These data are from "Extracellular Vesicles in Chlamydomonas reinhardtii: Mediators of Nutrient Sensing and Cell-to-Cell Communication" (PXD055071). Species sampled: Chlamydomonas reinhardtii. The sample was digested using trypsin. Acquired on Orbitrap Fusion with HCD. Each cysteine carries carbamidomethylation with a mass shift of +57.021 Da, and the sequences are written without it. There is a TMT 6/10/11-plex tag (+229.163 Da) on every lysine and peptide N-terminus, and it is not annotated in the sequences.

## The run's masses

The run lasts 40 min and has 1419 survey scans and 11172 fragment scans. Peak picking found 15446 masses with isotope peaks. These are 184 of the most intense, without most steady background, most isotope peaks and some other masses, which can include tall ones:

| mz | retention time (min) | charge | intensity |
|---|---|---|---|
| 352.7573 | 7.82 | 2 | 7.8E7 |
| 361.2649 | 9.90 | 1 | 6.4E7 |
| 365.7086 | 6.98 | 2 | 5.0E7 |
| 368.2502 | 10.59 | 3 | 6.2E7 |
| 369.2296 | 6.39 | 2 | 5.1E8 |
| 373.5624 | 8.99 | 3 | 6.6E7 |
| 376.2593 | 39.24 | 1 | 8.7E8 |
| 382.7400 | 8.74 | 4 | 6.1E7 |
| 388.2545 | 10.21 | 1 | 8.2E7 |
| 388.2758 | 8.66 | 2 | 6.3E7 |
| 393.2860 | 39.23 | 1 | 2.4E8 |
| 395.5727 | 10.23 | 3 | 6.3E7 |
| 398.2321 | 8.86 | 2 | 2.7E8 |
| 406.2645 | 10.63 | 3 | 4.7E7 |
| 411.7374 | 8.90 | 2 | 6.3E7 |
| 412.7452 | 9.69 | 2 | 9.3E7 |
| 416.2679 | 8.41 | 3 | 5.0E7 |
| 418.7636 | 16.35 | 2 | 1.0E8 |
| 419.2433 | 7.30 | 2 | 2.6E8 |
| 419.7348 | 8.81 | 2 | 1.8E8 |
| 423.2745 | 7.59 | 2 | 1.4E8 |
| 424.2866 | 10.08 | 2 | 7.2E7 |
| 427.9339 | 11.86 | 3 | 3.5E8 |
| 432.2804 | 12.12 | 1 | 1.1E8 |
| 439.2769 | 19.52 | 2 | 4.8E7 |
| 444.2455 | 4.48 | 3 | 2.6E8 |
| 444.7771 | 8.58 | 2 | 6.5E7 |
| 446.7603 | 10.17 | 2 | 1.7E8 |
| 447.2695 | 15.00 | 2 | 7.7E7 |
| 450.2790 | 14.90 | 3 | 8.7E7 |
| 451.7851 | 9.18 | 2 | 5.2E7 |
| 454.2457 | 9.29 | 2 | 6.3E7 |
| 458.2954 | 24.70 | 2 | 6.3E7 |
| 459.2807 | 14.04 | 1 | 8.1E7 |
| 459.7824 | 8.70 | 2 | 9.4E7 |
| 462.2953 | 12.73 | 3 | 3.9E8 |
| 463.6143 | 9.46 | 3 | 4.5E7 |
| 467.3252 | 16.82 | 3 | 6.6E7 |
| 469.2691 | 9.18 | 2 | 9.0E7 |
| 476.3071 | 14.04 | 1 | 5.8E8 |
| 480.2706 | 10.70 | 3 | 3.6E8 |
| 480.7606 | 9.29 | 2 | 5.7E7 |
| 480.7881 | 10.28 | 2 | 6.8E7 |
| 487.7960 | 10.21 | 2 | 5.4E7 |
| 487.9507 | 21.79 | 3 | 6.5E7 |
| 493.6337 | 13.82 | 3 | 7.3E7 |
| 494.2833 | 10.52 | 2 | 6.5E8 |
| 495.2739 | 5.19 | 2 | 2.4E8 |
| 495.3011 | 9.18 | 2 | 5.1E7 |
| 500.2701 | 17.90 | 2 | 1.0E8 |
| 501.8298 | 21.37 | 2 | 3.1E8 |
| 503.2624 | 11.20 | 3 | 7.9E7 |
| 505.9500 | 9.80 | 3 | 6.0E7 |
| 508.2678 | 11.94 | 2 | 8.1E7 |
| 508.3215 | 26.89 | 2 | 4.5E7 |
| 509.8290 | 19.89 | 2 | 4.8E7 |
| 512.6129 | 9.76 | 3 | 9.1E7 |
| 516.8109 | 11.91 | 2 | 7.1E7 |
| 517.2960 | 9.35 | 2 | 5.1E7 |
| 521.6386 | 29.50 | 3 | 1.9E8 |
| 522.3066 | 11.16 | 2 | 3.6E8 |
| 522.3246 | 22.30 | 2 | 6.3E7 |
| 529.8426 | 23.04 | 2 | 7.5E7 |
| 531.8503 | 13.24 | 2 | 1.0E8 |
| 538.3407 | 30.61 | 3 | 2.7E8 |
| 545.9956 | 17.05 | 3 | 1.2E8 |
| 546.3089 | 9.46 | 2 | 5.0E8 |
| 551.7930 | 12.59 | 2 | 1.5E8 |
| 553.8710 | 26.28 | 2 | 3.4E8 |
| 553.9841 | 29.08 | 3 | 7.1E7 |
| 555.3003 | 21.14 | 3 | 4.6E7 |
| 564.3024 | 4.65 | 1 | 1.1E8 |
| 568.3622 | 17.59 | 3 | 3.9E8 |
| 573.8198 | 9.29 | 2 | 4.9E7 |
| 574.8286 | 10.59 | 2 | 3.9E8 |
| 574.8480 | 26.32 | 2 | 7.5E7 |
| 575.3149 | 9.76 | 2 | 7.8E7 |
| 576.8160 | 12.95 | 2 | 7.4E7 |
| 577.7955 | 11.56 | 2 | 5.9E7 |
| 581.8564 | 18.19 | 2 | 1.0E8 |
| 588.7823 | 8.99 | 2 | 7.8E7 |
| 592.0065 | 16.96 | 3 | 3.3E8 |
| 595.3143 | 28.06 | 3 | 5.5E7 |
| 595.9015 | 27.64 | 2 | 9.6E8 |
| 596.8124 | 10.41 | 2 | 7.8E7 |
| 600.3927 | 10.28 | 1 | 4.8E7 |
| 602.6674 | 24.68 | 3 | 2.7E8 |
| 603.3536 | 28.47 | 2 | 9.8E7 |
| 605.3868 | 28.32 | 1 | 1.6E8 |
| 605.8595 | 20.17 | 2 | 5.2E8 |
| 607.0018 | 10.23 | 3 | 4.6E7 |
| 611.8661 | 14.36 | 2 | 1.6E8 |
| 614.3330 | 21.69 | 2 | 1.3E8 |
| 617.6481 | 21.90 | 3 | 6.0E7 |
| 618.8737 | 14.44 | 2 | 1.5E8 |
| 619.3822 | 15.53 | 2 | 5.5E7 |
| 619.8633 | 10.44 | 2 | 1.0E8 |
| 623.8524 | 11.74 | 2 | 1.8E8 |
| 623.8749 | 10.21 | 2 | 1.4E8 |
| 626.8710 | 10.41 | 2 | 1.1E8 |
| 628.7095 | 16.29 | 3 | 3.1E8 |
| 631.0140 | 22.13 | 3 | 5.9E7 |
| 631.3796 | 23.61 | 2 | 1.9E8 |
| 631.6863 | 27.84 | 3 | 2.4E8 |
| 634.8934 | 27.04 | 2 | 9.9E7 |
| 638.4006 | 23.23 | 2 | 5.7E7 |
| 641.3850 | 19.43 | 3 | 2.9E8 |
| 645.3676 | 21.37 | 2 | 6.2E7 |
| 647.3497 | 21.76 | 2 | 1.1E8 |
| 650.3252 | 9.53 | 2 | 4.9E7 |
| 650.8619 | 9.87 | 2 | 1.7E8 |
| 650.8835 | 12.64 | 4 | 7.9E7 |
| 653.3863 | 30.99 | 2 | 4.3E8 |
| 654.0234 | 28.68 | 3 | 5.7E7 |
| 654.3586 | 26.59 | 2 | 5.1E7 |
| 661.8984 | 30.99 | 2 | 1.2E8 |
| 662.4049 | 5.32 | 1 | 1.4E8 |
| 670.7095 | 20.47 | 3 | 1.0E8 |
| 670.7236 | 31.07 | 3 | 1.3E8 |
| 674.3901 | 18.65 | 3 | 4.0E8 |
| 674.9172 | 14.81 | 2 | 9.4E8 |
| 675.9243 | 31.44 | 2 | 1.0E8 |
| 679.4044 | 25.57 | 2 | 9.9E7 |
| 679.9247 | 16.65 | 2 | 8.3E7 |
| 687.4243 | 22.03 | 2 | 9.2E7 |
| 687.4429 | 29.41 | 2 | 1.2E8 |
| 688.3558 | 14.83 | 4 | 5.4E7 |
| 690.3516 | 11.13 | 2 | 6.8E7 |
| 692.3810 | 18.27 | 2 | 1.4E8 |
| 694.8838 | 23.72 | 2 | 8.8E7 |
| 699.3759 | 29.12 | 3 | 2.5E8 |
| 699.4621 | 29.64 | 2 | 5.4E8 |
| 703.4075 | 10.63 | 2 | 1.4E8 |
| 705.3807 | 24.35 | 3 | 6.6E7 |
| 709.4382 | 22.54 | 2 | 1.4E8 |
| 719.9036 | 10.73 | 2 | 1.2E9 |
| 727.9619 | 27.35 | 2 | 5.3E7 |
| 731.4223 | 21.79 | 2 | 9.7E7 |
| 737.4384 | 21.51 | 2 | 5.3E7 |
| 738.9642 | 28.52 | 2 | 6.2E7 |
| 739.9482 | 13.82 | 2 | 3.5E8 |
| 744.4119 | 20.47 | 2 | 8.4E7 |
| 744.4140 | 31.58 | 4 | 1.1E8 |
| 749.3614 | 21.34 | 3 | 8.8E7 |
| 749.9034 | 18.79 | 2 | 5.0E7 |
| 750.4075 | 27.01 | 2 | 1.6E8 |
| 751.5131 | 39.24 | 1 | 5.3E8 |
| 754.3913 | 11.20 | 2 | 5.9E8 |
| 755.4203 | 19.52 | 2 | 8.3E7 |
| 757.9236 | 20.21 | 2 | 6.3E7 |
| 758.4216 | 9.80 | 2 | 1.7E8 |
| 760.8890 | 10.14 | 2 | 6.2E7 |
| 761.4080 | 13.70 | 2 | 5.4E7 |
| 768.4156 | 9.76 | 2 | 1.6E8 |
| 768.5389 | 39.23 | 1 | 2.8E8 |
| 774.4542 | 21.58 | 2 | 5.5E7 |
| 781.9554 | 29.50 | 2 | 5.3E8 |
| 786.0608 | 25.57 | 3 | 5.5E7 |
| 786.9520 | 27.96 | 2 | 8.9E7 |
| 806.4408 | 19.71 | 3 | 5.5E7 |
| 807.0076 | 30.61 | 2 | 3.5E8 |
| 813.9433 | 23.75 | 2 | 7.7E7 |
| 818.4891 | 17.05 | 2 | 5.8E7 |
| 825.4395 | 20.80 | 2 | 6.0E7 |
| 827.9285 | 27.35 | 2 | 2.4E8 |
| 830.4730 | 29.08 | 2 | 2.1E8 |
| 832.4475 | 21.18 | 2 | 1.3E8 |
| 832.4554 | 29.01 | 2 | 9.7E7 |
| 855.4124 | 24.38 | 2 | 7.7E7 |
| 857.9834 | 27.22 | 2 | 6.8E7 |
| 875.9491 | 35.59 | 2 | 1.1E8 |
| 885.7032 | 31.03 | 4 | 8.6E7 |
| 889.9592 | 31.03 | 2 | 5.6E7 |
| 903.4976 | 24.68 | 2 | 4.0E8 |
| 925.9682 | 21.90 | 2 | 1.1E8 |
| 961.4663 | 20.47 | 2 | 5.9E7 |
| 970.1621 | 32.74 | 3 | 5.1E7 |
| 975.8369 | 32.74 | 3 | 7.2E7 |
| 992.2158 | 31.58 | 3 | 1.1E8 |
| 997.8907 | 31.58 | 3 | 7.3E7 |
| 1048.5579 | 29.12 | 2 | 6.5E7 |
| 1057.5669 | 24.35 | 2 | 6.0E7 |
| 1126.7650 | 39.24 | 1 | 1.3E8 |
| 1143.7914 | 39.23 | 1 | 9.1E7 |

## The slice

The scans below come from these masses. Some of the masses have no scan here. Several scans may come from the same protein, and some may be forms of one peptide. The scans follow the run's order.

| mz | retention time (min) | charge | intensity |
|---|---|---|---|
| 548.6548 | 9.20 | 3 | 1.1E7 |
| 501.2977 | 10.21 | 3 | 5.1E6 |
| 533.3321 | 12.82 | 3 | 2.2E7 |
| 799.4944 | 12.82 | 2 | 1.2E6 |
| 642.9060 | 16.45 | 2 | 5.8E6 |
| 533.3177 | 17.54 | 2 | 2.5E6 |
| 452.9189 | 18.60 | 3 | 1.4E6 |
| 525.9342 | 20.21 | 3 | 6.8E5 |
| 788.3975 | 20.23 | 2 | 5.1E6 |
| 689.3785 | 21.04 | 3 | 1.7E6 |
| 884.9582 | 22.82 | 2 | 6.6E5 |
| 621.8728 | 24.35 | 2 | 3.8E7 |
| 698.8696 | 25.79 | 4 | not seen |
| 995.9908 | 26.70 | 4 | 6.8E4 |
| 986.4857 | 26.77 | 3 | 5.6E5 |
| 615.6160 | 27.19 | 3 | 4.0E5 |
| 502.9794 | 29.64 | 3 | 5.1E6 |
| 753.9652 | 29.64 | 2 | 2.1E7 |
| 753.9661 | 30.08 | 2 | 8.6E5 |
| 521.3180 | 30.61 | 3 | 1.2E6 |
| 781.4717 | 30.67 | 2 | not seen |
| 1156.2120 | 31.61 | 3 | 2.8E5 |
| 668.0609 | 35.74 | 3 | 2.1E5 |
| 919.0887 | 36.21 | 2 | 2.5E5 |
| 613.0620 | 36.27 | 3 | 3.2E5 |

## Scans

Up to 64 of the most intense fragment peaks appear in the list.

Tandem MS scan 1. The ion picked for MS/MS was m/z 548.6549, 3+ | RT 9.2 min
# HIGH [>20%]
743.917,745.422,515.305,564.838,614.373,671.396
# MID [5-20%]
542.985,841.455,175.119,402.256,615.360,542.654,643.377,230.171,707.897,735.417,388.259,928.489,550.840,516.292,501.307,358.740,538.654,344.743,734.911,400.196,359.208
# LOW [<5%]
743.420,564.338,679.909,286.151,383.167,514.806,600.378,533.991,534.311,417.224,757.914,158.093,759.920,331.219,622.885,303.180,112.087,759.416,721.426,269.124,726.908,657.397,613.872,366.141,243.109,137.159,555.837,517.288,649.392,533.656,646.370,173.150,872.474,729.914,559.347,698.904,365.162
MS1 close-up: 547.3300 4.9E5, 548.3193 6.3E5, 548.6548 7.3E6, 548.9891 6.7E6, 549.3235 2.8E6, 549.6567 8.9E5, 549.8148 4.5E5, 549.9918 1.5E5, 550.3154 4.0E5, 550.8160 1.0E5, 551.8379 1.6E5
Peaks accounted for: y1 +R (175.119), y2 +Q (303.180), y3 +N (417.224), y4 +V (516.292), y5 +V (615.360), y7 +PE (841.455), y8 +S (928.489), y9++ +K (643.377), b2++ +EK (358.740), b3++ +S (402.256), b5++ +PE (515.305), b6++ +V (564.838), b7++ +V (614.373), b8++ +N (671.396), y1-NH3 (158.093), y2-NH3 (286.151), y3-NH3 (400.196), b6-H2O++ (555.837), b9-NH3++ (726.908), a1 (331.219), precursor-H2O+++ (542.654), precursor-NH3+++ (542.985), internal NQ (243.109), R-NH3 immonium (112.087), cleaved tag (230.171)
Hits:
  EKSPEVVNQR [almost certain]
Source protein: cGMP-dependent protein kinase (CHLRE_12g493250v5, A8JDQ7)

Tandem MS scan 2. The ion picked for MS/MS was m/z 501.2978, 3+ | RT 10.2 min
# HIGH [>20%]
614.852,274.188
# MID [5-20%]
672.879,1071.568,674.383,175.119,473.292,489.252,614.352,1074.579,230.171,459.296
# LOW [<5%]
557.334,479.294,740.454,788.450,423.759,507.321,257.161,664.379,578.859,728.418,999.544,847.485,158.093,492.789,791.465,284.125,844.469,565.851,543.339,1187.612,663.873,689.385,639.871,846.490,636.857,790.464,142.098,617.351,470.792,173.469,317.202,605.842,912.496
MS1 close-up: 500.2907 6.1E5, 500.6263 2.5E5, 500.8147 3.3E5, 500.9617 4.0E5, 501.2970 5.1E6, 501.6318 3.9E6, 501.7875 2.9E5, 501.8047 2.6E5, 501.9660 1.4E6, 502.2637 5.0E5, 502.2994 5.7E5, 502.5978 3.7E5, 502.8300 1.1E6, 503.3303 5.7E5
Peaks accounted for: y1 +R (175.119), y2 +V (274.188), y7++ (507.321), b1 +S (317.202), b3 +GD (489.252), b4++ +K (423.759), b5++ +V (473.292), b7++ +PA (557.334), b8++ +D (614.852), b9++ +V (664.379), y1-NH3 (158.093), y2-NH3 (257.161), b8-H2O++ (605.842), internal PAD (284.125), cleaved tag (230.171)
Hits:
  SGDKVPADVR [almost certain]
Source protein: Sodium/potassium exporting P-type ATPase 1 (CHLRE_09g410050v5, A0A2K3DFK1)

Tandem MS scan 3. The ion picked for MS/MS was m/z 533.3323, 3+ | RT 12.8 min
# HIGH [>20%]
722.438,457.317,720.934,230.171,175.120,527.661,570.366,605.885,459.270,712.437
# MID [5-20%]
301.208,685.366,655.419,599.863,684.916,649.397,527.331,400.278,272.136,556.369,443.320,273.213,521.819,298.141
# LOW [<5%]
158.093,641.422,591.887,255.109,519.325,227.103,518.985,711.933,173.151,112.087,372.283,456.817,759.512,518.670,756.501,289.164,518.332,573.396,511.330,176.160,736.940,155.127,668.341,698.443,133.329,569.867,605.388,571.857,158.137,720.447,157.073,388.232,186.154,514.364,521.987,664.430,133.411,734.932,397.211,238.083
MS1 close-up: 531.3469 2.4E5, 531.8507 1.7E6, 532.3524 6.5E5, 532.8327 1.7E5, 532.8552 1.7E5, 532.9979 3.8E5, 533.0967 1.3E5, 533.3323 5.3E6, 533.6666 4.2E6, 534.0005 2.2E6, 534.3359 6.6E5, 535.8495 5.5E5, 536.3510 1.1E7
Peaks accounted for: y1 +R (175.120), y2 +N (289.164), y3 +V (388.232), y4 +A (459.270), y6 +PE (685.366), y7++ +K (521.819), y9++ +GV (599.863), y10++ +V (649.397), b1 +A (301.208), b2 +V (400.278), b4 +GV (556.369), b5++ +K (457.317), b7++ +PE (570.366), b8++ +A (605.885), b9++ +V (655.419), b10++ +N (712.437), y1-NH3 (158.093), y2-NH3 (272.136), y6-NH3 (668.341), a1 (273.213), a2 (372.283), precursor-H2O+++ (527.331), precursor-NH3+++ (527.661), internal PE (227.103), internal PEA (298.141), internal PEAV (397.211), R-NH3 immonium (112.087), cleaved tag (230.171)
Hits:
  AVGVKPEAVNR [almost certain]
Source protein: Uncharacterized protein (CHLRE_13g562850v5, A8HR79)

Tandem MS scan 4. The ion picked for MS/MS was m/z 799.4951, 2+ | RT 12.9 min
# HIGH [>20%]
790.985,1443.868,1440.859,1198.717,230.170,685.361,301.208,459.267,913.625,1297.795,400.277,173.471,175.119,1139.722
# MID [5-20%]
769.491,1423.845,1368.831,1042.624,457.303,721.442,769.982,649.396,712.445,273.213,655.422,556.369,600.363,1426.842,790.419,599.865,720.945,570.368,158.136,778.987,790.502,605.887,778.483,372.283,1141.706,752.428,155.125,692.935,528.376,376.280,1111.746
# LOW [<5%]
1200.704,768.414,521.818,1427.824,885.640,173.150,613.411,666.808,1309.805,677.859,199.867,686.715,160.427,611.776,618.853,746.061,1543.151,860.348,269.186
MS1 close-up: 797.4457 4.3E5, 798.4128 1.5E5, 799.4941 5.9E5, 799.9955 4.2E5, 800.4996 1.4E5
Same neutral mass as scan 3, at another charge and at about the same time. The peaks in common include that scan's b9++, b10++, y1, y4, y6, y7++, y9++ and y10++.
Peaks accounted for: y1 +R (175.119), y4 +AVN (459.267), y6 +PE (685.361), y7 +K (1042.624), y7++ (521.818), y8 +V (1141.706), y9 +G (1198.717), y9++ (599.865), y10 +V (1297.795), y10++ (649.396), b1 +A (301.208), b2 +V (400.277), b3 +G (457.303), b4 +V (556.369), b5 +K (913.625), b7 +PE (1139.722), b7++ (570.368), b8++ +A (605.887), b9 +V (1309.805), b9++ (655.422), b10 +N (1423.845), b10++ (712.445), a1 (273.213), a2 (372.283), a4 (528.376), precursor-H2O++ (790.502), precursor-NH3++ (790.985), cleaved tag (230.170), y9++ isotope (600.363)
Hits:
  AVGVKPEAVNR [almost certain]
Source protein: Uncharacterized protein (CHLRE_13g562850v5, A8HR79)

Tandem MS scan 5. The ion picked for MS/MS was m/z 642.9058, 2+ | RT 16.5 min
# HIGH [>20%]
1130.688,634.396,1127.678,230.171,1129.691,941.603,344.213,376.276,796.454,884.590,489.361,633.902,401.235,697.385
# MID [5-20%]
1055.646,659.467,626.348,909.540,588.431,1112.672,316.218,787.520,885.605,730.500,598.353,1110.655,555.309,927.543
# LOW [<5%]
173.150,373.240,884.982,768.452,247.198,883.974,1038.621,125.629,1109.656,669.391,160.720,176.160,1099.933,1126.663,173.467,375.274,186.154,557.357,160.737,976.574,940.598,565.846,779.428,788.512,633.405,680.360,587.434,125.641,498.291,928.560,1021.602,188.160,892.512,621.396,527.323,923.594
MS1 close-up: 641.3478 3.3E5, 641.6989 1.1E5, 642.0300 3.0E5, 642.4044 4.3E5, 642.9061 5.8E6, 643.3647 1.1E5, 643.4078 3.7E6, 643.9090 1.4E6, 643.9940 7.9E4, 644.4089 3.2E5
Peaks accounted for: y1 +K (376.276), y2 +L (489.361), y3 +V (588.431), y4 +A (659.467), y5 +A (730.500), y6 +G (787.520), y8 +GP (941.603), b1 +N (344.213), b2 +G (401.235), b3 +P (498.291), b4 +G (555.309), b5 +A (626.348), b6 +A (697.385), b7 +V (796.454), b8 +L (909.540), b6-NH3 (680.360), b7-NH3 (779.428), b8-NH3 (892.512), a1 (316.218), a2 (373.240), a5 (598.353), a6 (669.391), precursor-H2O++ (633.902), precursor-NH3++ (634.396), cleaved tag (230.171)
Hits:
  NGPGAAVLK [almost certain]
Source protein: Uncharacterized protein (CHLRE_06g264350v5, A8HWZ6)

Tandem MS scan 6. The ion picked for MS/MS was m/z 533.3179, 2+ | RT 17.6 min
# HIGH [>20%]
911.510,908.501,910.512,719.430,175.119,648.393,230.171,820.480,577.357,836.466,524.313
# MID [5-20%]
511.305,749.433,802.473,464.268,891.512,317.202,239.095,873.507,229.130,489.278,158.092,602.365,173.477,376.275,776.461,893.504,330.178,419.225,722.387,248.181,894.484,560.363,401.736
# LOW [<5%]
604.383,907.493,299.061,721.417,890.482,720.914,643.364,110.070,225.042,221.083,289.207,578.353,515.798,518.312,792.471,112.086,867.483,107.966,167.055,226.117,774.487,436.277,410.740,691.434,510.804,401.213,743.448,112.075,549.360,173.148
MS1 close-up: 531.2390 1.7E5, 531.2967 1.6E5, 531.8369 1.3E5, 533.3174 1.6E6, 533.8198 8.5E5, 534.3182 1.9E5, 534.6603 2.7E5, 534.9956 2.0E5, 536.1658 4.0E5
Peaks accounted for: y1 +R (175.119), y5 (489.278), y6 +L (602.365), y7 +F (749.433), b1 +S (317.202), b2 +F (464.268), b3 +L (577.357), b4 +A (648.393), b5 +A (719.430), b6 +T (820.480), b7 +A (891.512), y1-NH3 (158.092), y2-NH3 (229.130), y3-NH3 (330.178), y4-NH3 (401.213), b6-H2O (802.473), b7-H2O (873.507), a1 (289.207), a2 (436.277), a3 (549.360), a5 (691.434), precursor-H2O++ (524.313), R-NH3 immonium (112.086), cleaved tag (230.171)
Hits:
  SFLAATAR [almost certain]
Source protein: Thiamine pyrimidine synthase (CHLRE_07g332450v5, A8IGU4)

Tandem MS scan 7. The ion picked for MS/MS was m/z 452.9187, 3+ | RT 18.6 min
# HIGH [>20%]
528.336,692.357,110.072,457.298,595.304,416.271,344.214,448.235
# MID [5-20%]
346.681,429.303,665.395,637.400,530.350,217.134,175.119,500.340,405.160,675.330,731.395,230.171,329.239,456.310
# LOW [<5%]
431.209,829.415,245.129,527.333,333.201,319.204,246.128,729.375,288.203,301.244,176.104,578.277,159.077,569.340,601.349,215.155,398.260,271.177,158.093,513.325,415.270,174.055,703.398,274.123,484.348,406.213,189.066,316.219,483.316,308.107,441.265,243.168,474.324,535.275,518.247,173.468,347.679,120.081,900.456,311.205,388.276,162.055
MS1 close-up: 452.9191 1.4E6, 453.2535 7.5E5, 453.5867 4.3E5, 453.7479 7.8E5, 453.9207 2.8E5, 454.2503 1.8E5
Peaks accounted for: y1 +R (175.119), y2 +L (288.203), y3 +C (448.235), y4 +F (595.304), y5 +P (692.357), y5++ (346.681), y6 +H (829.415), y7 +A (900.456), b1 +N (344.214), b2 +I (457.298), b3 +A (528.336), b4 +H (665.395), b4++ (333.201), b7++ +PFC (535.275), y1-NH3 (158.093), y2-NH3 (271.177), y3-NH3 (431.209), y4-NH3 (578.277), y5-NH3 (675.330), a1 (316.219), a2 (429.303), a3 (500.340), a4 (637.400), internal PF-CO (217.134), internal PF (245.129), internal CL-CO (246.128), internal CL (274.123), internal FC (308.107), internal PFC (405.160), internal PFCL (518.247), H immonium (110.072), F immonium (120.081), cleaved tag (230.171)
Hits:
  NIAHPFCLR [almost certain]
Source protein: cGMP-dependent protein kinase (CHLRE_12g493250v5, A8JDQ7)

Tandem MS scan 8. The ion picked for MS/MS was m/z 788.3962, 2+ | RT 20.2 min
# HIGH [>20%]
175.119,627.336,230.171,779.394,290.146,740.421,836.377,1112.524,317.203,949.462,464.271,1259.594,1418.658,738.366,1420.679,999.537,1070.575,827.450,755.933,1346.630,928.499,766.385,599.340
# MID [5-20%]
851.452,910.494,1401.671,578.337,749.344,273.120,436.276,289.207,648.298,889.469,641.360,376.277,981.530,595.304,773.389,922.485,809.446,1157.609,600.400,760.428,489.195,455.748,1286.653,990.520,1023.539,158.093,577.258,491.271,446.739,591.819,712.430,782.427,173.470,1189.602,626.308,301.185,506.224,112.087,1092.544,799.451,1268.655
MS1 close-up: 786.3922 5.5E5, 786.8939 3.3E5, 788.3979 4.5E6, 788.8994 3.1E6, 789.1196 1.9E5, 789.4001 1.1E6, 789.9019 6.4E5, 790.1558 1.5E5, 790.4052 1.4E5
Peaks accounted for: y1 +R (175.119), y2 +D (290.146), y4 +SE (506.224), y5 +A (577.258), y6 +A (648.298), y7 +T (749.344), y8 +S (836.377), y9 +L (949.462), y10 +Y (1112.524), y11 +F (1259.594), b1 +S (317.203), b2 +F (464.271), b3 +Y (627.336), b4 +L (740.421), b5 +S (827.450), b6 +T (928.499), b7 +A (999.537), b8 +A (1070.575), b9 +S (1157.609), b10 +E (1286.653), b11 +D (1401.671), y1-NH3 (158.093), y2-NH3 (273.120), y4-NH3 (489.195), b5-H2O (809.446), b6-H2O (910.494), b7-H2O (981.530), a1 (289.207), a2 (436.276), a3 (599.340), a4 (712.430), precursor-H2O++ (779.394), R-NH3 immonium (112.087), cleaved tag (230.171)
Hits:
  SFYLSTAASEDR [almost certain]
Source protein: Peptidase C1A papain C-terminal domain-containing protein (CHLRE_01g010832v5, A0A2K3E5G0)

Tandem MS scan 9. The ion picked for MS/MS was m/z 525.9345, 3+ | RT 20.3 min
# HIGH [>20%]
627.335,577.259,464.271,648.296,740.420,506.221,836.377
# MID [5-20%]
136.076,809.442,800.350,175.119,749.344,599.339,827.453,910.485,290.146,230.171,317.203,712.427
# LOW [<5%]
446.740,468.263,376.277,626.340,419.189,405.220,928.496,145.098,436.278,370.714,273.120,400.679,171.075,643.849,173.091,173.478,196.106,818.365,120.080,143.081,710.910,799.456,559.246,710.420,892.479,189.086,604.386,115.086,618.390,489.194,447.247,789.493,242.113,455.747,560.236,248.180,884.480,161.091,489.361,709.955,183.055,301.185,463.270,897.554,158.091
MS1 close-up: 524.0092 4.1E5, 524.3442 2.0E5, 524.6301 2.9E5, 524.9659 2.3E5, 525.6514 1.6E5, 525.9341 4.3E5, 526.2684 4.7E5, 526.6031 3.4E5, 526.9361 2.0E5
The same neutral mass as scan 8, at another charge and at about the same time. The peaks in common include that scan's b6, y1, y2, y4, y5, y6, y7 and y8.
Peaks accounted for: y1 +R (175.119), y2 +D (290.146), y3 +E (419.189), y4 +S (506.221), y5 +A (577.259), y6 +A (648.296), y7 +T (749.344), y8 +S (836.377), b1 +S (317.203), b2 +F (464.271), b3 +Y (627.335), b4 +L (740.420), b5 +S (827.453), b6 +T (928.496), y1-NH3 (158.091), y2-NH3 (273.120), y4-NH3 (489.194), y5-H2O (559.246), y5-NH3 (560.236), y8-H2O (818.365), b5-H2O (809.442), b6-H2O (910.485), a2 (436.278), a3 (599.339), a4 (712.427), a5 (799.456), internal AA-CO (115.086), internal AA (143.081), internal TA-CO (145.098), internal ST-CO (161.091), internal ST-H2O (171.075), internal TA (173.091), internal ST (189.086), F immonium (120.080), Y immonium (136.076), cleaved tag (230.171)
Hits:
  SFYLSTAASEDR [almost certain]
Source protein: Peptidase C1A papain C-terminal domain-containing protein (CHLRE_01g010832v5, A0A2K3E5G0)

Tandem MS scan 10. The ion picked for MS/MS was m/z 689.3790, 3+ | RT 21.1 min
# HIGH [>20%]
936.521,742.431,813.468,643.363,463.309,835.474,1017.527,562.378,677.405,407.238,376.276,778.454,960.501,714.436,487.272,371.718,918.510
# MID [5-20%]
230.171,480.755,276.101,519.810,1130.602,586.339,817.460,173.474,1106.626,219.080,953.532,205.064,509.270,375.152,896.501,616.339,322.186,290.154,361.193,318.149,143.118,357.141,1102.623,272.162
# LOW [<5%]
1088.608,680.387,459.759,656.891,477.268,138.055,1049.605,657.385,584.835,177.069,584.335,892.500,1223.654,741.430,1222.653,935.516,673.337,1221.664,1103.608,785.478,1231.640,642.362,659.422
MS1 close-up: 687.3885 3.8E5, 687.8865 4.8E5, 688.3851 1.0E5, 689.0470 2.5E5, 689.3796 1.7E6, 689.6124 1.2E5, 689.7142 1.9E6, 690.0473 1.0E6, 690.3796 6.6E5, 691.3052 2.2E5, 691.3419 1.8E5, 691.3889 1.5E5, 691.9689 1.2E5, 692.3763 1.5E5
Peaks accounted for: y1 +K (376.276), y2 +S (463.309), y3 +V (562.378), y4 +D (677.405), y5 +T (778.454), y6 +G (835.474), y7 +T (936.521), y8 +I (1049.605), y9 +G (1106.626), b3 +AAD (487.272), b4 +V (586.339), b5 +G (643.363), b6 +V (742.431), b7 +A (813.468), b8 +M(ox) (960.501), b9 +G (1017.527), b10 +I (1130.602), y6-H2O (817.460), y7-H2O (918.510), y7-H2O++ (459.759), y9-H2O (1088.608), b8-CH4SO (896.501), b9-CH4SO (953.532), a6 (714.436), a7 (785.478), internal M(ox)G-CO (177.069), internal M(ox)G (205.064), internal AM(ox) (219.080), internal GIT (272.162), internal AM(ox)G (276.101), internal VAM(ox) (318.149), internal TGTD (375.152), cleaved tag (230.171)
Hits:
  AADVGVAM(ox)GITGTDVSK [almost certain]
Source protein: Sodium/potassium exporting P-type ATPase 1 (CHLRE_09g410050v5, A0A2K3DFK1)

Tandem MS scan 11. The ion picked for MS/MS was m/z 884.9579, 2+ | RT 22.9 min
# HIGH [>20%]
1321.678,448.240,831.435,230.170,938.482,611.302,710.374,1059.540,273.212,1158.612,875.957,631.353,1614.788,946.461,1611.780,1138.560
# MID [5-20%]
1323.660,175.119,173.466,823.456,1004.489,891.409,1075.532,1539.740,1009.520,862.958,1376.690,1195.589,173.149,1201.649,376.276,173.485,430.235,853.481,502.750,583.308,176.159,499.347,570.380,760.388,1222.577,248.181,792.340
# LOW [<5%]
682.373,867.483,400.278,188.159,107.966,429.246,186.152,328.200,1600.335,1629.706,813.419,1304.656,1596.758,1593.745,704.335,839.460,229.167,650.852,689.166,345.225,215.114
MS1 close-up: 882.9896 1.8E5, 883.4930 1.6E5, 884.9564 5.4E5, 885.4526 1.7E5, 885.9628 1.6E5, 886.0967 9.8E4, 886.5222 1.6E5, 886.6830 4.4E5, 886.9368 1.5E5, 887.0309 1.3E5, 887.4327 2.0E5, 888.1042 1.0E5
Peaks accounted for: y1 +R (175.119), y3 +LG (345.225), y6 +GQT (631.353), y7 +E (760.388), y8 +A (831.435), y9 +D (946.461), y10 +I (1059.540), y11 +V (1158.612), y12 +Y (1321.678), b1 +W(diox) (448.240), b2 +Y (611.302), b3 +V (710.374), b4 +I (823.456), b5 +D (938.482), b6 +A (1009.520), b7 +E (1138.560), b8 +G (1195.589), y2-NH3 (215.114), y3-NH3 (328.200), y4-NH3 (429.246), y8-H2O (813.419), y12-NH3 (1304.656), a2 (583.308), a3 (682.373), precursor-H2O++ (875.957), cleaved tag (230.170)
Hits:
  W(diox)YVIDAEGQTLGR [highly likely]
Source protein: Uncharacterized protein (CHLRE_06g264350v5, A8HWZ6)

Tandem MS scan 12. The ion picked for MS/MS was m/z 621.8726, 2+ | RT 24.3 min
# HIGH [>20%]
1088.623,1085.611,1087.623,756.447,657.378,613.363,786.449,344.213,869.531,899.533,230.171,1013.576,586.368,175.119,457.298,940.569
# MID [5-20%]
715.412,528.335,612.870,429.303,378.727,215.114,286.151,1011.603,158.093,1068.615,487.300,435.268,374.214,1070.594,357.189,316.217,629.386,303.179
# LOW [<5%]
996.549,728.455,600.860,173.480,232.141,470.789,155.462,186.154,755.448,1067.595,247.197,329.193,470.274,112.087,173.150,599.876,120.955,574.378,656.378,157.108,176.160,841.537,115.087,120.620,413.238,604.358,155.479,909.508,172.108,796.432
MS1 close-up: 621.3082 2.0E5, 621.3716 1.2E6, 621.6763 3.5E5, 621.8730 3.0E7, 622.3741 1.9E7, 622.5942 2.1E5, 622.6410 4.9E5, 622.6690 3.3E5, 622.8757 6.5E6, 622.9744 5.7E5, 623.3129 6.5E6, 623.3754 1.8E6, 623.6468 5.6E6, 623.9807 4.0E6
Peaks accounted for: y1 +R (175.119), y2 +G (232.141), y3 +A (303.179), y4 +A (374.214), y5 +I (487.300), y6 +V (586.368), y7 +E (715.412), y8 +A (786.449), y9 +L (899.533), b1 +N (344.213), b2 +L (457.298), b3 +A (528.335), b4 +E (657.378), b5 +V (756.447), b6 +I (869.531), b7 +A (940.569), b8 +A (1011.603), y1-H2O (157.108), y1-NH3 (158.093), y2-NH3 (215.114), y3-NH3 (286.151), y4-NH3 (357.189), y5-NH3 (470.274), a1 (316.217), a2 (429.303), a4 (629.386), a5 (728.455), a6 (841.537), precursor-H2O++ (612.870), precursor-NH3++ (613.363), internal LAEV (413.238), R-NH3 immonium (112.087), cleaved tag (230.171)
Hits:
  NLAEVIAAGR [almost certain]
Source protein: Uncharacterized protein (CHLRE_02g143050v5, A8J0R4)

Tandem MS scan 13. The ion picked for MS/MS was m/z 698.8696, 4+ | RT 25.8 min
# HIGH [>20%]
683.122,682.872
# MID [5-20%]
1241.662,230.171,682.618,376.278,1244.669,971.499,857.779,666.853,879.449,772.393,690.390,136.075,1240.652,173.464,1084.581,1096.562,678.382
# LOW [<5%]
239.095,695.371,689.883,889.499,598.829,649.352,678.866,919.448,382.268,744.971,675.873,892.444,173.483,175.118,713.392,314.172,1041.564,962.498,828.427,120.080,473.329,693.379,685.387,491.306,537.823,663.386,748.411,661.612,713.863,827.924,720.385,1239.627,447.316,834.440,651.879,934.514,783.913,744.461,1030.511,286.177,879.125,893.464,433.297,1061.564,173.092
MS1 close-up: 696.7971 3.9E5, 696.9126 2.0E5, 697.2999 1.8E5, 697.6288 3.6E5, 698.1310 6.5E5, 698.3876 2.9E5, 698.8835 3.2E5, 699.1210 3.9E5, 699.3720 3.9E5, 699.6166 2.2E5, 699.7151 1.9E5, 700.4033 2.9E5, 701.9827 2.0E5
Peaks accounted for: y1 +R (175.118), y8++ (649.352), y9++ +E (713.863), y11++ +LD (827.924), y12++ +E (892.444), b8++ (748.411), b9++ +A (783.913), precursor-CH4SO++++ (682.872), F immonium (120.080), Y immonium (136.075), cleaved tag (230.171), precursor-CH4SO++++ isotope (683.122), y11++ isotope (828.427)
Hits:
  KM(ox)FQELDEALYEECKR [about even]
Source protein: Serine/threonine protein phosphatase 2A regulatory subunit (CHLRE_13g567800v5, A8HS05), if the peptide is right

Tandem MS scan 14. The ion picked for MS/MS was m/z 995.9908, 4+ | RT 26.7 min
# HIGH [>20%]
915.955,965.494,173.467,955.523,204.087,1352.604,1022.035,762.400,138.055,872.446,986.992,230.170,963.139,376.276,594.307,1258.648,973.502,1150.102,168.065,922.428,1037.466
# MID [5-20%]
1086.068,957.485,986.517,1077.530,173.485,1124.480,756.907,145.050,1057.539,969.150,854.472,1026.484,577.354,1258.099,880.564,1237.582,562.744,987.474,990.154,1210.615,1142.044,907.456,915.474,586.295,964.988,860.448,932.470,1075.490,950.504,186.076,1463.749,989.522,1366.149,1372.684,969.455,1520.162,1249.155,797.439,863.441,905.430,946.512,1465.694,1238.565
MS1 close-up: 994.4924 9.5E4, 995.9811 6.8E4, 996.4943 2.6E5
Peaks accounted for: y1 +K (376.276), y4 +GGS (577.354), y6 +GY (797.439), y10++ (756.907), y12++ +CA (872.446), y13++ +S (915.955), y14++ +V (965.494), y15++ +L (1022.035), y16++ +Q (1086.068), y17++ +Q (1150.102), b4 (594.307), b6 +PA (762.400), b7 +C (922.428), b8 +D (1037.466), b9 +S (1124.480), b10 +L (1237.582), b11 +D (1352.604), b12 +L (1465.694), y12-H2O++ (863.441), y13-NH3++ (907.456), y23-NH3++ (1463.749), cleaved tag (230.170)
Hits:
  YGSGPACDSLDLSEQQLVSCANKDEGYGGSK with an M+1 precursor [almost certain]
Source protein: Peptidase C1A papain C-terminal domain-containing protein (CHLRE_01g010832v5, A0A2K3E5G0)

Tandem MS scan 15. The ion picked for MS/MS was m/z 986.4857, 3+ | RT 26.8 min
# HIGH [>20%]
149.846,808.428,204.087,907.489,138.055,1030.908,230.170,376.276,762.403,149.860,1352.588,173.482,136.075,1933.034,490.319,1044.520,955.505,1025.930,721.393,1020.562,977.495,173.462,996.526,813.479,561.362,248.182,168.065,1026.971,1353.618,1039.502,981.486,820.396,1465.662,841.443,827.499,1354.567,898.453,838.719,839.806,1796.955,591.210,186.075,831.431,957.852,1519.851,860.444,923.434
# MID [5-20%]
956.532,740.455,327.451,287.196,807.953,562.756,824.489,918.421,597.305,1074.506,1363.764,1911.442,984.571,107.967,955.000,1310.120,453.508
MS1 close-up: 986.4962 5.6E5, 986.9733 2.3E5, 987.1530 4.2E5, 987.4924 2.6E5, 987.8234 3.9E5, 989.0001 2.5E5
Peaks accounted for: y1 +K (376.276), y2 +N (490.319), y3 +A (561.362), y4 +C (721.393), y5 +S (808.428), y6 +V (907.489), y7 +L (1020.562), b6 (762.403), b11 (1352.588), b12 +L (1465.662), Y immonium (136.075), cleaved tag (230.170)
Hits:
  YGSGPACDSLDLSEQQLVSCANK [highly likely]
Source protein: Peptidase C1A papain C-terminal domain-containing protein (CHLRE_01g010832v5, A0A2K3E5G0)

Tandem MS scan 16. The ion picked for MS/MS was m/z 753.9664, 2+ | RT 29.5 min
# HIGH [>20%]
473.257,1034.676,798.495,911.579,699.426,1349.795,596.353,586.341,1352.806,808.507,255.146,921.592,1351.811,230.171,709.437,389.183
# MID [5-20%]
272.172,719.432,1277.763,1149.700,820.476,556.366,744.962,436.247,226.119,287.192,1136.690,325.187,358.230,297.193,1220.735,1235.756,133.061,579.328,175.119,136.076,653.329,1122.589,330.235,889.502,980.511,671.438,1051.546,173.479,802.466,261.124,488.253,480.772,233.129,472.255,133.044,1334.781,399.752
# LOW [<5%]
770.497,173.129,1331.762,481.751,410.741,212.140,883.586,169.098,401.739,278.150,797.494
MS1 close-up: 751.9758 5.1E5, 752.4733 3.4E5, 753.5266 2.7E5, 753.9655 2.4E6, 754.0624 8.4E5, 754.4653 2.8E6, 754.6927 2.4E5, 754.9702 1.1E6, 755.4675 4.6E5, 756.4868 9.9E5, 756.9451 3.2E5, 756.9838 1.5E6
Peaks accounted for: y1 +R (175.119), y2 +P (272.172), y6 (596.353), y7 +I (709.437), y8 +V (808.507), y9 +I (921.592), y10 +L (1034.676), y11 +D (1149.700), y12 +A (1220.735), b1 +G (287.192), b2 +A (358.230), b3 +D (473.257), b4 +L (586.341), b5 +I (699.426), b6 +V (798.495), b7 +I (911.579), b10 +PAG (1136.690), b11 +V (1235.756), y2-NH3 (255.146), y6-NH3 (579.328), a2 (330.235), a6 (770.497), a7 (883.586), precursor-H2O++ (744.962), internal PA (169.098), internal PAG (226.119), internal PAGV (325.187), cleaved tag (230.171)
Hits:
  GADLIVIPAGVPR [almost certain]
Source protein: malate dehydrogenase (MDH2, P93106)

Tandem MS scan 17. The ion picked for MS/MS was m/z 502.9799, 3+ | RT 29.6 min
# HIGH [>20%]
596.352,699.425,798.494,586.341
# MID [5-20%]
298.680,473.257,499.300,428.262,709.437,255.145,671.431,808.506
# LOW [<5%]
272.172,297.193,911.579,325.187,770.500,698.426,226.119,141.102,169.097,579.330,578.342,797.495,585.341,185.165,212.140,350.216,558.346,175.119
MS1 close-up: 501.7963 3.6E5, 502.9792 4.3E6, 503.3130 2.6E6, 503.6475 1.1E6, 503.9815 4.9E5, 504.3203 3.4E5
The same neutral mass as scan 16, in a different charge state and at about the same time. Shared peaks include scan 16's b5, b6, b7, y1, y2, y6, y7 and y8.
Peaks accounted for: y1 +R (175.119), y2 +P (272.172), y4 +GV (428.262), y5 +A (499.300), y6 +P (596.352), y6++ (298.680), y7 +I (709.437), y8 +V (808.506), b3 +GAD (473.257), b4 +L (586.341), b5 +I (699.425), b6 +V (798.494), b7 +I (911.579), y2-NH3 (255.145), y6-NH3 (579.330), a4 (558.346), a5 (671.431), a6 (770.500), internal PA-CO (141.102), internal PA (169.097), internal PAG (226.119), internal PAGV (325.187)
Hits:
  GADLIVIPAGVPR [almost certain]
Source protein: malate dehydrogenase (MDH2, P93106)

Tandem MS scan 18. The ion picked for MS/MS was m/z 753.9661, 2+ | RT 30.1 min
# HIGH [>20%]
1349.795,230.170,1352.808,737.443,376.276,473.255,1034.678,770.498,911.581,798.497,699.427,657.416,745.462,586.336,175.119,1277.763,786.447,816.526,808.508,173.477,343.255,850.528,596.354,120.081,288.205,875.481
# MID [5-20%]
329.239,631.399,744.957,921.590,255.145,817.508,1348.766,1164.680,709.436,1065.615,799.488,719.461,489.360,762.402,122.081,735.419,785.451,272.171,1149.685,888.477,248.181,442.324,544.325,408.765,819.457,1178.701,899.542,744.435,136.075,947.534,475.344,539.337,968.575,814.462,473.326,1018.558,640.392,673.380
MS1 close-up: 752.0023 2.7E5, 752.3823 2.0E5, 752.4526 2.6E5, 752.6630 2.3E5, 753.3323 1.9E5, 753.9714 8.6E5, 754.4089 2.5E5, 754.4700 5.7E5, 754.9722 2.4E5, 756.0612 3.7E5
Same neutral mass as scan 17, in a different charge state and at about the same time. The peaks in common include that scan's b5, b6, b7, y1, y2, y6, y7 and y8.
Peaks accounted for: y1 +R (175.119), y2 +P (272.171), y6 (596.354), y7 +I (709.436), y8 +V (808.508), y9 +I (921.590), y10 +L (1034.678), y11 +D (1149.685), b3 +GAD (473.255), b4 +L (586.336), b5 +I (699.427), b6 +V (798.497), b7 +I (911.581), y2-NH3 (255.145), a6 (770.498), precursor-H2O++ (744.957), precursor-NH3++ (745.462), cleaved tag (230.170)
Hits:
  GADLIVIPAGVPR [almost certain]
Source protein: malate dehydrogenase (MDH2, P93106)

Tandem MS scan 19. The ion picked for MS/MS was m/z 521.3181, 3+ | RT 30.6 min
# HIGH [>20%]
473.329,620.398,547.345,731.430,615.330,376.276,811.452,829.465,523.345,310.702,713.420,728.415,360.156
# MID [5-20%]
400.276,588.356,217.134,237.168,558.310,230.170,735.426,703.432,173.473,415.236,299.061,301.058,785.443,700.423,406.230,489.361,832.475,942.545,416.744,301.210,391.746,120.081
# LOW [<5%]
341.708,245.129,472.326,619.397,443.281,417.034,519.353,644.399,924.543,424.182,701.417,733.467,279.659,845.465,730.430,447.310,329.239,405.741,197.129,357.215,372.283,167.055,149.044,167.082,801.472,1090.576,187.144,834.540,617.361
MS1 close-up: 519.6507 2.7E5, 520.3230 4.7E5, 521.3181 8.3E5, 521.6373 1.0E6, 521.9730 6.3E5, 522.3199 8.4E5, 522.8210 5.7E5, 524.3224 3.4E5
Peaks accounted for: y1 +K (376.276), y2 +F (523.345), y3 +P (620.398), y3++ (310.702), y9++ (617.361), b1 +V (329.239), b2 +N (443.281), b3 +D (558.310), b4 +G (615.330), b5 +I (728.415), b6 +T (829.465), b7 +L (942.545), b6-H2O (811.452), b7-H2O (924.543), a5 (700.423), a6 (801.472), internal PF-CO (217.134), internal PF (245.129), F immonium (120.081), cleaved tag (230.170)
Hits:
  VNDGITLPFK [almost certain]
Source protein: Uncharacterized protein (CHLRE_16g685277v5, A8JA80)
Looks chimeric with: AVFPSPFDPK, 3+, precursor 521.64. Ions: b2 (400.276), y2 (473.329), b3 (547.345), y3 (588.356), b4 (644.399), b5 (731.430), y4 (735.426), y5 (832.475), b8 (1090.576)

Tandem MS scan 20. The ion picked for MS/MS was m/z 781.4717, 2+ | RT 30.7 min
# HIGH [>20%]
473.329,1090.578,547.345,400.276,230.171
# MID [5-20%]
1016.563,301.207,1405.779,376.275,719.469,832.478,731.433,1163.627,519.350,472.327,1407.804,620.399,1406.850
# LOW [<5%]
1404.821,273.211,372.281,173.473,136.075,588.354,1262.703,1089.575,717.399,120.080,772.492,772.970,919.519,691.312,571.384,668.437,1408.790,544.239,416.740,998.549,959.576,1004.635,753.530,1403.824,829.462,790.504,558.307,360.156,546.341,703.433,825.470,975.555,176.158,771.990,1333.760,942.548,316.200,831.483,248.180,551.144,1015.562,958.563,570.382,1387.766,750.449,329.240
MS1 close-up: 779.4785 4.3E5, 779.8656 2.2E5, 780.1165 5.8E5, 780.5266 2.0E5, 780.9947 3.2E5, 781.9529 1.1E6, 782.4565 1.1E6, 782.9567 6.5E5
Same neutral mass as scan 19, in a different charge state and at about the same time. Shared peaks include that scan's b1, b3, b6, b7, y1 and y3.
Peaks accounted for: y1 +K (376.275), y3 +PF (620.399), y7 (1004.635), b1 +V (329.240), b3 +ND (558.307), b6 +GIT (829.462), b7 +L (942.548), precursor-NH3++ (772.970), F immonium (120.080), cleaved tag (230.171)
Hits:
  VNDGITLPFK [more likely than not]
  VNDGITLFPK [less likely]
The peaks leave doubt about the order of one residue pair.
Source protein: Uncharacterized protein (CHLRE_16g685277v5, A8JA80), if the peptide is right
Looks chimeric with: AVFPSPFDPK, 2+, precursor 781.95. Ions: b2 (400.276), y2 (473.329), b3 (547.345), y3 (588.354), b5 (731.433), y5 (832.478), b7 (975.555), y7 (1016.563), b8 (1090.578), y8 (1163.627), y9 (1262.703)

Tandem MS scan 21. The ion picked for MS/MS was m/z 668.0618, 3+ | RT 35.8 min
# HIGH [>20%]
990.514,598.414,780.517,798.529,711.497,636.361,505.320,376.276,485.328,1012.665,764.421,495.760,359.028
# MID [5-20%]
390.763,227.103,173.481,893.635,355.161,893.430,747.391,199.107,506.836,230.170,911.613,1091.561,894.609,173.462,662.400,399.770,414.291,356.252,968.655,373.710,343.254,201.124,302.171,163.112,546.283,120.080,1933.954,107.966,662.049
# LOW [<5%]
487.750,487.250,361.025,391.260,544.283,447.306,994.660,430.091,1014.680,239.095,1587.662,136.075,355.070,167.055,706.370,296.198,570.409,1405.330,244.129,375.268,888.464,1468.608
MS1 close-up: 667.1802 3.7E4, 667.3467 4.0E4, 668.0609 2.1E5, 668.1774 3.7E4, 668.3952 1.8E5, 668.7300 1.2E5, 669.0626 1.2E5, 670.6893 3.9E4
Peaks accounted for: y1 +K (376.276), y2 +E (505.320), y3 +M (636.361), y4 +Q (764.421), y6 +PE (990.514), y6++ (495.760), y7 +T (1091.561), y7++ (546.283), b1 +L (343.254), b2 +A (414.291), b3 +A (485.328), b4 +I (598.414), b5 +L (711.497), b6 +S (798.529), b7 +L (911.613), b8 +T (1012.665), y4-NH3 (747.391), y4-H2O++ (373.710), y6-NH3++ (487.250), b6-H2O (780.517), b8-H2O (994.660), internal TP (199.107), internal LS (201.124), internal PE (227.103), internal SLT (302.171), internal PEQ (355.161), cleaved tag (230.170), y6-NH3++ isotope (487.750)
Hits:
  LAAILSLTPEQMEK [almost certain]
Source protein: PCI domain-containing protein (CHLRE_14g632775v5, A0A2K3CYU3)

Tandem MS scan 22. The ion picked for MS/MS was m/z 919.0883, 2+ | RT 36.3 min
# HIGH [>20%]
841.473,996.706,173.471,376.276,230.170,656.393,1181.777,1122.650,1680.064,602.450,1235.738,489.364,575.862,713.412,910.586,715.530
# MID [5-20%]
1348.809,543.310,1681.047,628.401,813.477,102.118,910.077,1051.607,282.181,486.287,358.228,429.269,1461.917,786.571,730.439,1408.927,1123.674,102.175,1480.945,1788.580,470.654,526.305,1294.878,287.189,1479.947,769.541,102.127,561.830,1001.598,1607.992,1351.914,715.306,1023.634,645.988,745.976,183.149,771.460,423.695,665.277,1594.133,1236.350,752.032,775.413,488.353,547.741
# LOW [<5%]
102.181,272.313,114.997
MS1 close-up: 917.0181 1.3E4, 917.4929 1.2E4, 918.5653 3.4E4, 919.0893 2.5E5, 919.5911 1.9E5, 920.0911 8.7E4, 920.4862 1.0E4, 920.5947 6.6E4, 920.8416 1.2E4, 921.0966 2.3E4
Peaks accounted for: y1 +K (376.276), y2 +L (489.364), y3 +L (602.450), y4 +L (715.530), y5 +A (786.571), y7 +PL (996.706), y9 +GQ (1181.777), y10 +I (1294.878), y11 +G (1351.914), y12 +G (1408.927), y13 +A (1479.947), b1 +G (287.189), b2 +A (358.228), b3 +A (429.269), b4 +G (486.287), b5 +G (543.310), b6 +I (656.393), b7 +G (713.412), b8 +Q (841.473), b10 +PL (1051.607), b11 +A (1122.650), b12 +L (1235.738), b13 +L (1348.809), b14 +L (1461.917), y5-NH3 (769.541), a6 (628.401), a8 (813.477), precursor-H2O++ (910.077), precursor-NH3++ (910.586), internal PLA (282.181), cleaved tag (230.170), y13 isotope (1480.945)
Hits:
  GAAGGIGQPLALLLK [almost certain]
Source protein: malate dehydrogenase (MDH2, P93106)

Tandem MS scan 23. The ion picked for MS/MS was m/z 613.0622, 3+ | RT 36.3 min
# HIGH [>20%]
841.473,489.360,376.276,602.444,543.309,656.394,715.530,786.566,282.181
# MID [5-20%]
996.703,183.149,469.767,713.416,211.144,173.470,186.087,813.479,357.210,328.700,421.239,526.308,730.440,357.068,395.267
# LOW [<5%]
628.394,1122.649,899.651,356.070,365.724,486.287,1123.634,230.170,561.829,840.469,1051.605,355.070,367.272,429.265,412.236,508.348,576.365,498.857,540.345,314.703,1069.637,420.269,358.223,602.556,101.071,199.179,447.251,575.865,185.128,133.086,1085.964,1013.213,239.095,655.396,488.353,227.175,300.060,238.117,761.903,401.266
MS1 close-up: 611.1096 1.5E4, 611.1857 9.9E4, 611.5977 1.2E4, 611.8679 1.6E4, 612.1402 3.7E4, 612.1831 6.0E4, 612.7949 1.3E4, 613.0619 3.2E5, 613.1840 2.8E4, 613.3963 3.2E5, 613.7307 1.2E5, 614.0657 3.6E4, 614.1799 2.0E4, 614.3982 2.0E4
The same neutral mass as scan 22, at another charge and at about the same time. Recurring here: scan 22's b10, b11, y1, y2, y3, y4, y5 and y7.
Peaks accounted for: y1 +K (376.276), y2 +L (489.360), y3 +L (602.444), y4 +L (715.530), y5 +A (786.566), y6 +L (899.651), y7 +P (996.703), y7++ (498.857), b3 +GAA (429.265), b4 +G (486.287), b5 +G (543.309), b6 +I (656.394), b7 +G (713.416), b8 +Q (841.473), b10 +PL (1051.605), b11 +A (1122.649), a6 (628.394), a8 (813.479), internal PL-CO (183.149), internal LA (185.128), internal GQ (186.087), internal LL-CO (199.179), internal PL (211.144), internal LL (227.175), internal PLA (282.181), internal PLAL (395.267), internal PLALL (508.348), Q immonium (101.071), cleaved tag (230.170)
Hits:
  GAAGGIGQPLALLLK [almost certain]
Source protein: malate dehydrogenase (MDH2, P93106)

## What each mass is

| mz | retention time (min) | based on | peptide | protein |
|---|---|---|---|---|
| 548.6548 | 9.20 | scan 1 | EKSPEVVNQR | cGMP-dependent protein kinase (A8JDQ7) |
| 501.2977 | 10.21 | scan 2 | SGDKVPADVR | Sodium/potassium exporting P-type ATPase 1 (A0A2K3DFK1) |
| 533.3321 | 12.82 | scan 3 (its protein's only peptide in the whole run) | AVGVKPEAVNR | Uncharacterized protein (A8HR79) (rests on one peptide) |
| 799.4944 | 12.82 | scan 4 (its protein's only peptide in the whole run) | AVGVKPEAVNR | Uncharacterized protein (A8HR79) (rests on one peptide) |
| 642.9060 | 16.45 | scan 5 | NGPGAAVLK | Uncharacterized protein (A8HWZ6) |
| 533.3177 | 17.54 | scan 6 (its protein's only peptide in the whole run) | SFLAATAR | Thiamine pyrimidine synthase (A8IGU4) (rests on one peptide) |
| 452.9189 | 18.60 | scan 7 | NIAHPFCLR | cGMP-dependent protein kinase (A8JDQ7) |
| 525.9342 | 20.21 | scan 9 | SFYLSTAASEDR | Peptidase C1A papain C-terminal domain-containing protein (A0A2K3E5G0) |
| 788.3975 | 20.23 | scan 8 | SFYLSTAASEDR | Peptidase C1A papain C-terminal domain-containing protein (A0A2K3E5G0) |
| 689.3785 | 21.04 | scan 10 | AADVGVAM(ox)GITGTDVSK | Sodium/potassium exporting P-type ATPase 1 (A0A2K3DFK1) |
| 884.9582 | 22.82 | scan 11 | W(diox)YVIDAEGQTLGR | Uncharacterized protein (A8HWZ6) |
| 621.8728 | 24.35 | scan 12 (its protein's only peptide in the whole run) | NLAEVIAAGR | Uncharacterized protein (A8J0R4) (rests on one peptide) |
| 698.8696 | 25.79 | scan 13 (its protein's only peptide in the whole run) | KM(ox)FQELDEALYEECKR (only a guess) | Serine/threonine protein phosphatase 2A regulatory subunit (A8HS05), if the peptide is right (rests on one peptide) |
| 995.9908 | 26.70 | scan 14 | YGSGPACDSLDLSEQQLVSCANKDEGYGGSK with an M+1 precursor | Peptidase C1A papain C-terminal domain-containing protein (A0A2K3E5G0) |
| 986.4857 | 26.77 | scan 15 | YGSGPACDSLDLSEQQLVSCANK | Peptidase C1A papain C-terminal domain-containing protein (A0A2K3E5G0) |
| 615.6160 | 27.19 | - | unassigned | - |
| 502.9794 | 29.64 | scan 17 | GADLIVIPAGVPR | MDH2 |
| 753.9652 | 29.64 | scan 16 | GADLIVIPAGVPR | MDH2 |
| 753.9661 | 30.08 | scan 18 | GADLIVIPAGVPR | MDH2 |
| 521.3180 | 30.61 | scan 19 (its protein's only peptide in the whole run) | VNDGITLPFK | Uncharacterized protein (A8JA80) (rests on one peptide) |
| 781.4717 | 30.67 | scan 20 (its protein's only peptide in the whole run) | VNDGITLPFK (uncertain) | Uncharacterized protein (A8JA80), if the peptide is right (rests on one peptide) |
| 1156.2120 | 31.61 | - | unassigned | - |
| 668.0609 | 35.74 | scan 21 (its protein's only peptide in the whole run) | LAAILSLTPEQMEK | PCI domain-containing protein (A0A2K3CYU3) (rests on one peptide) |
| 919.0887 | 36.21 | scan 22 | GAAGGIGQPLALLLK | MDH2 |
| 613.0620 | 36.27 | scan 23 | GAAGGIGQPLALLLK | MDH2 |

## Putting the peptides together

- Scans 1 and 7: 2 peptides of cGMP-dependent protein kinase (CHLRE_12g493250v5, A8JDQ7). These scans cover residues 304-313 and 427-435 of its 720 residues.
- Scans 2 and 10: 2 peptides of Sodium/potassium exporting P-type ATPase 1 (CHLRE_09g410050v5, A0A2K3DFK1). These scans cover residues 208-217 and 816-832 of its 1205 residues.
- Scans 5 and 11: 2 peptides of Uncharacterized protein (CHLRE_06g264350v5, A8HWZ6). These scans cover residues 76-88 and 212-220 of its 225 residues.
- Scans 8, 9, 14 and 15: 3 peptides of Peptidase C1A papain C-terminal domain-containing protein (CHLRE_01g010832v5, A0A2K3E5G0). These scans cover residues 270-300 and 350-361 of its 620 residues.
- Scans 16, 17, 18, 22 and 23: 2 peptides of malate dehydrogenase (MDH2, P93106). These scans cover residues 43-57 and 104-116 of its 355 residues.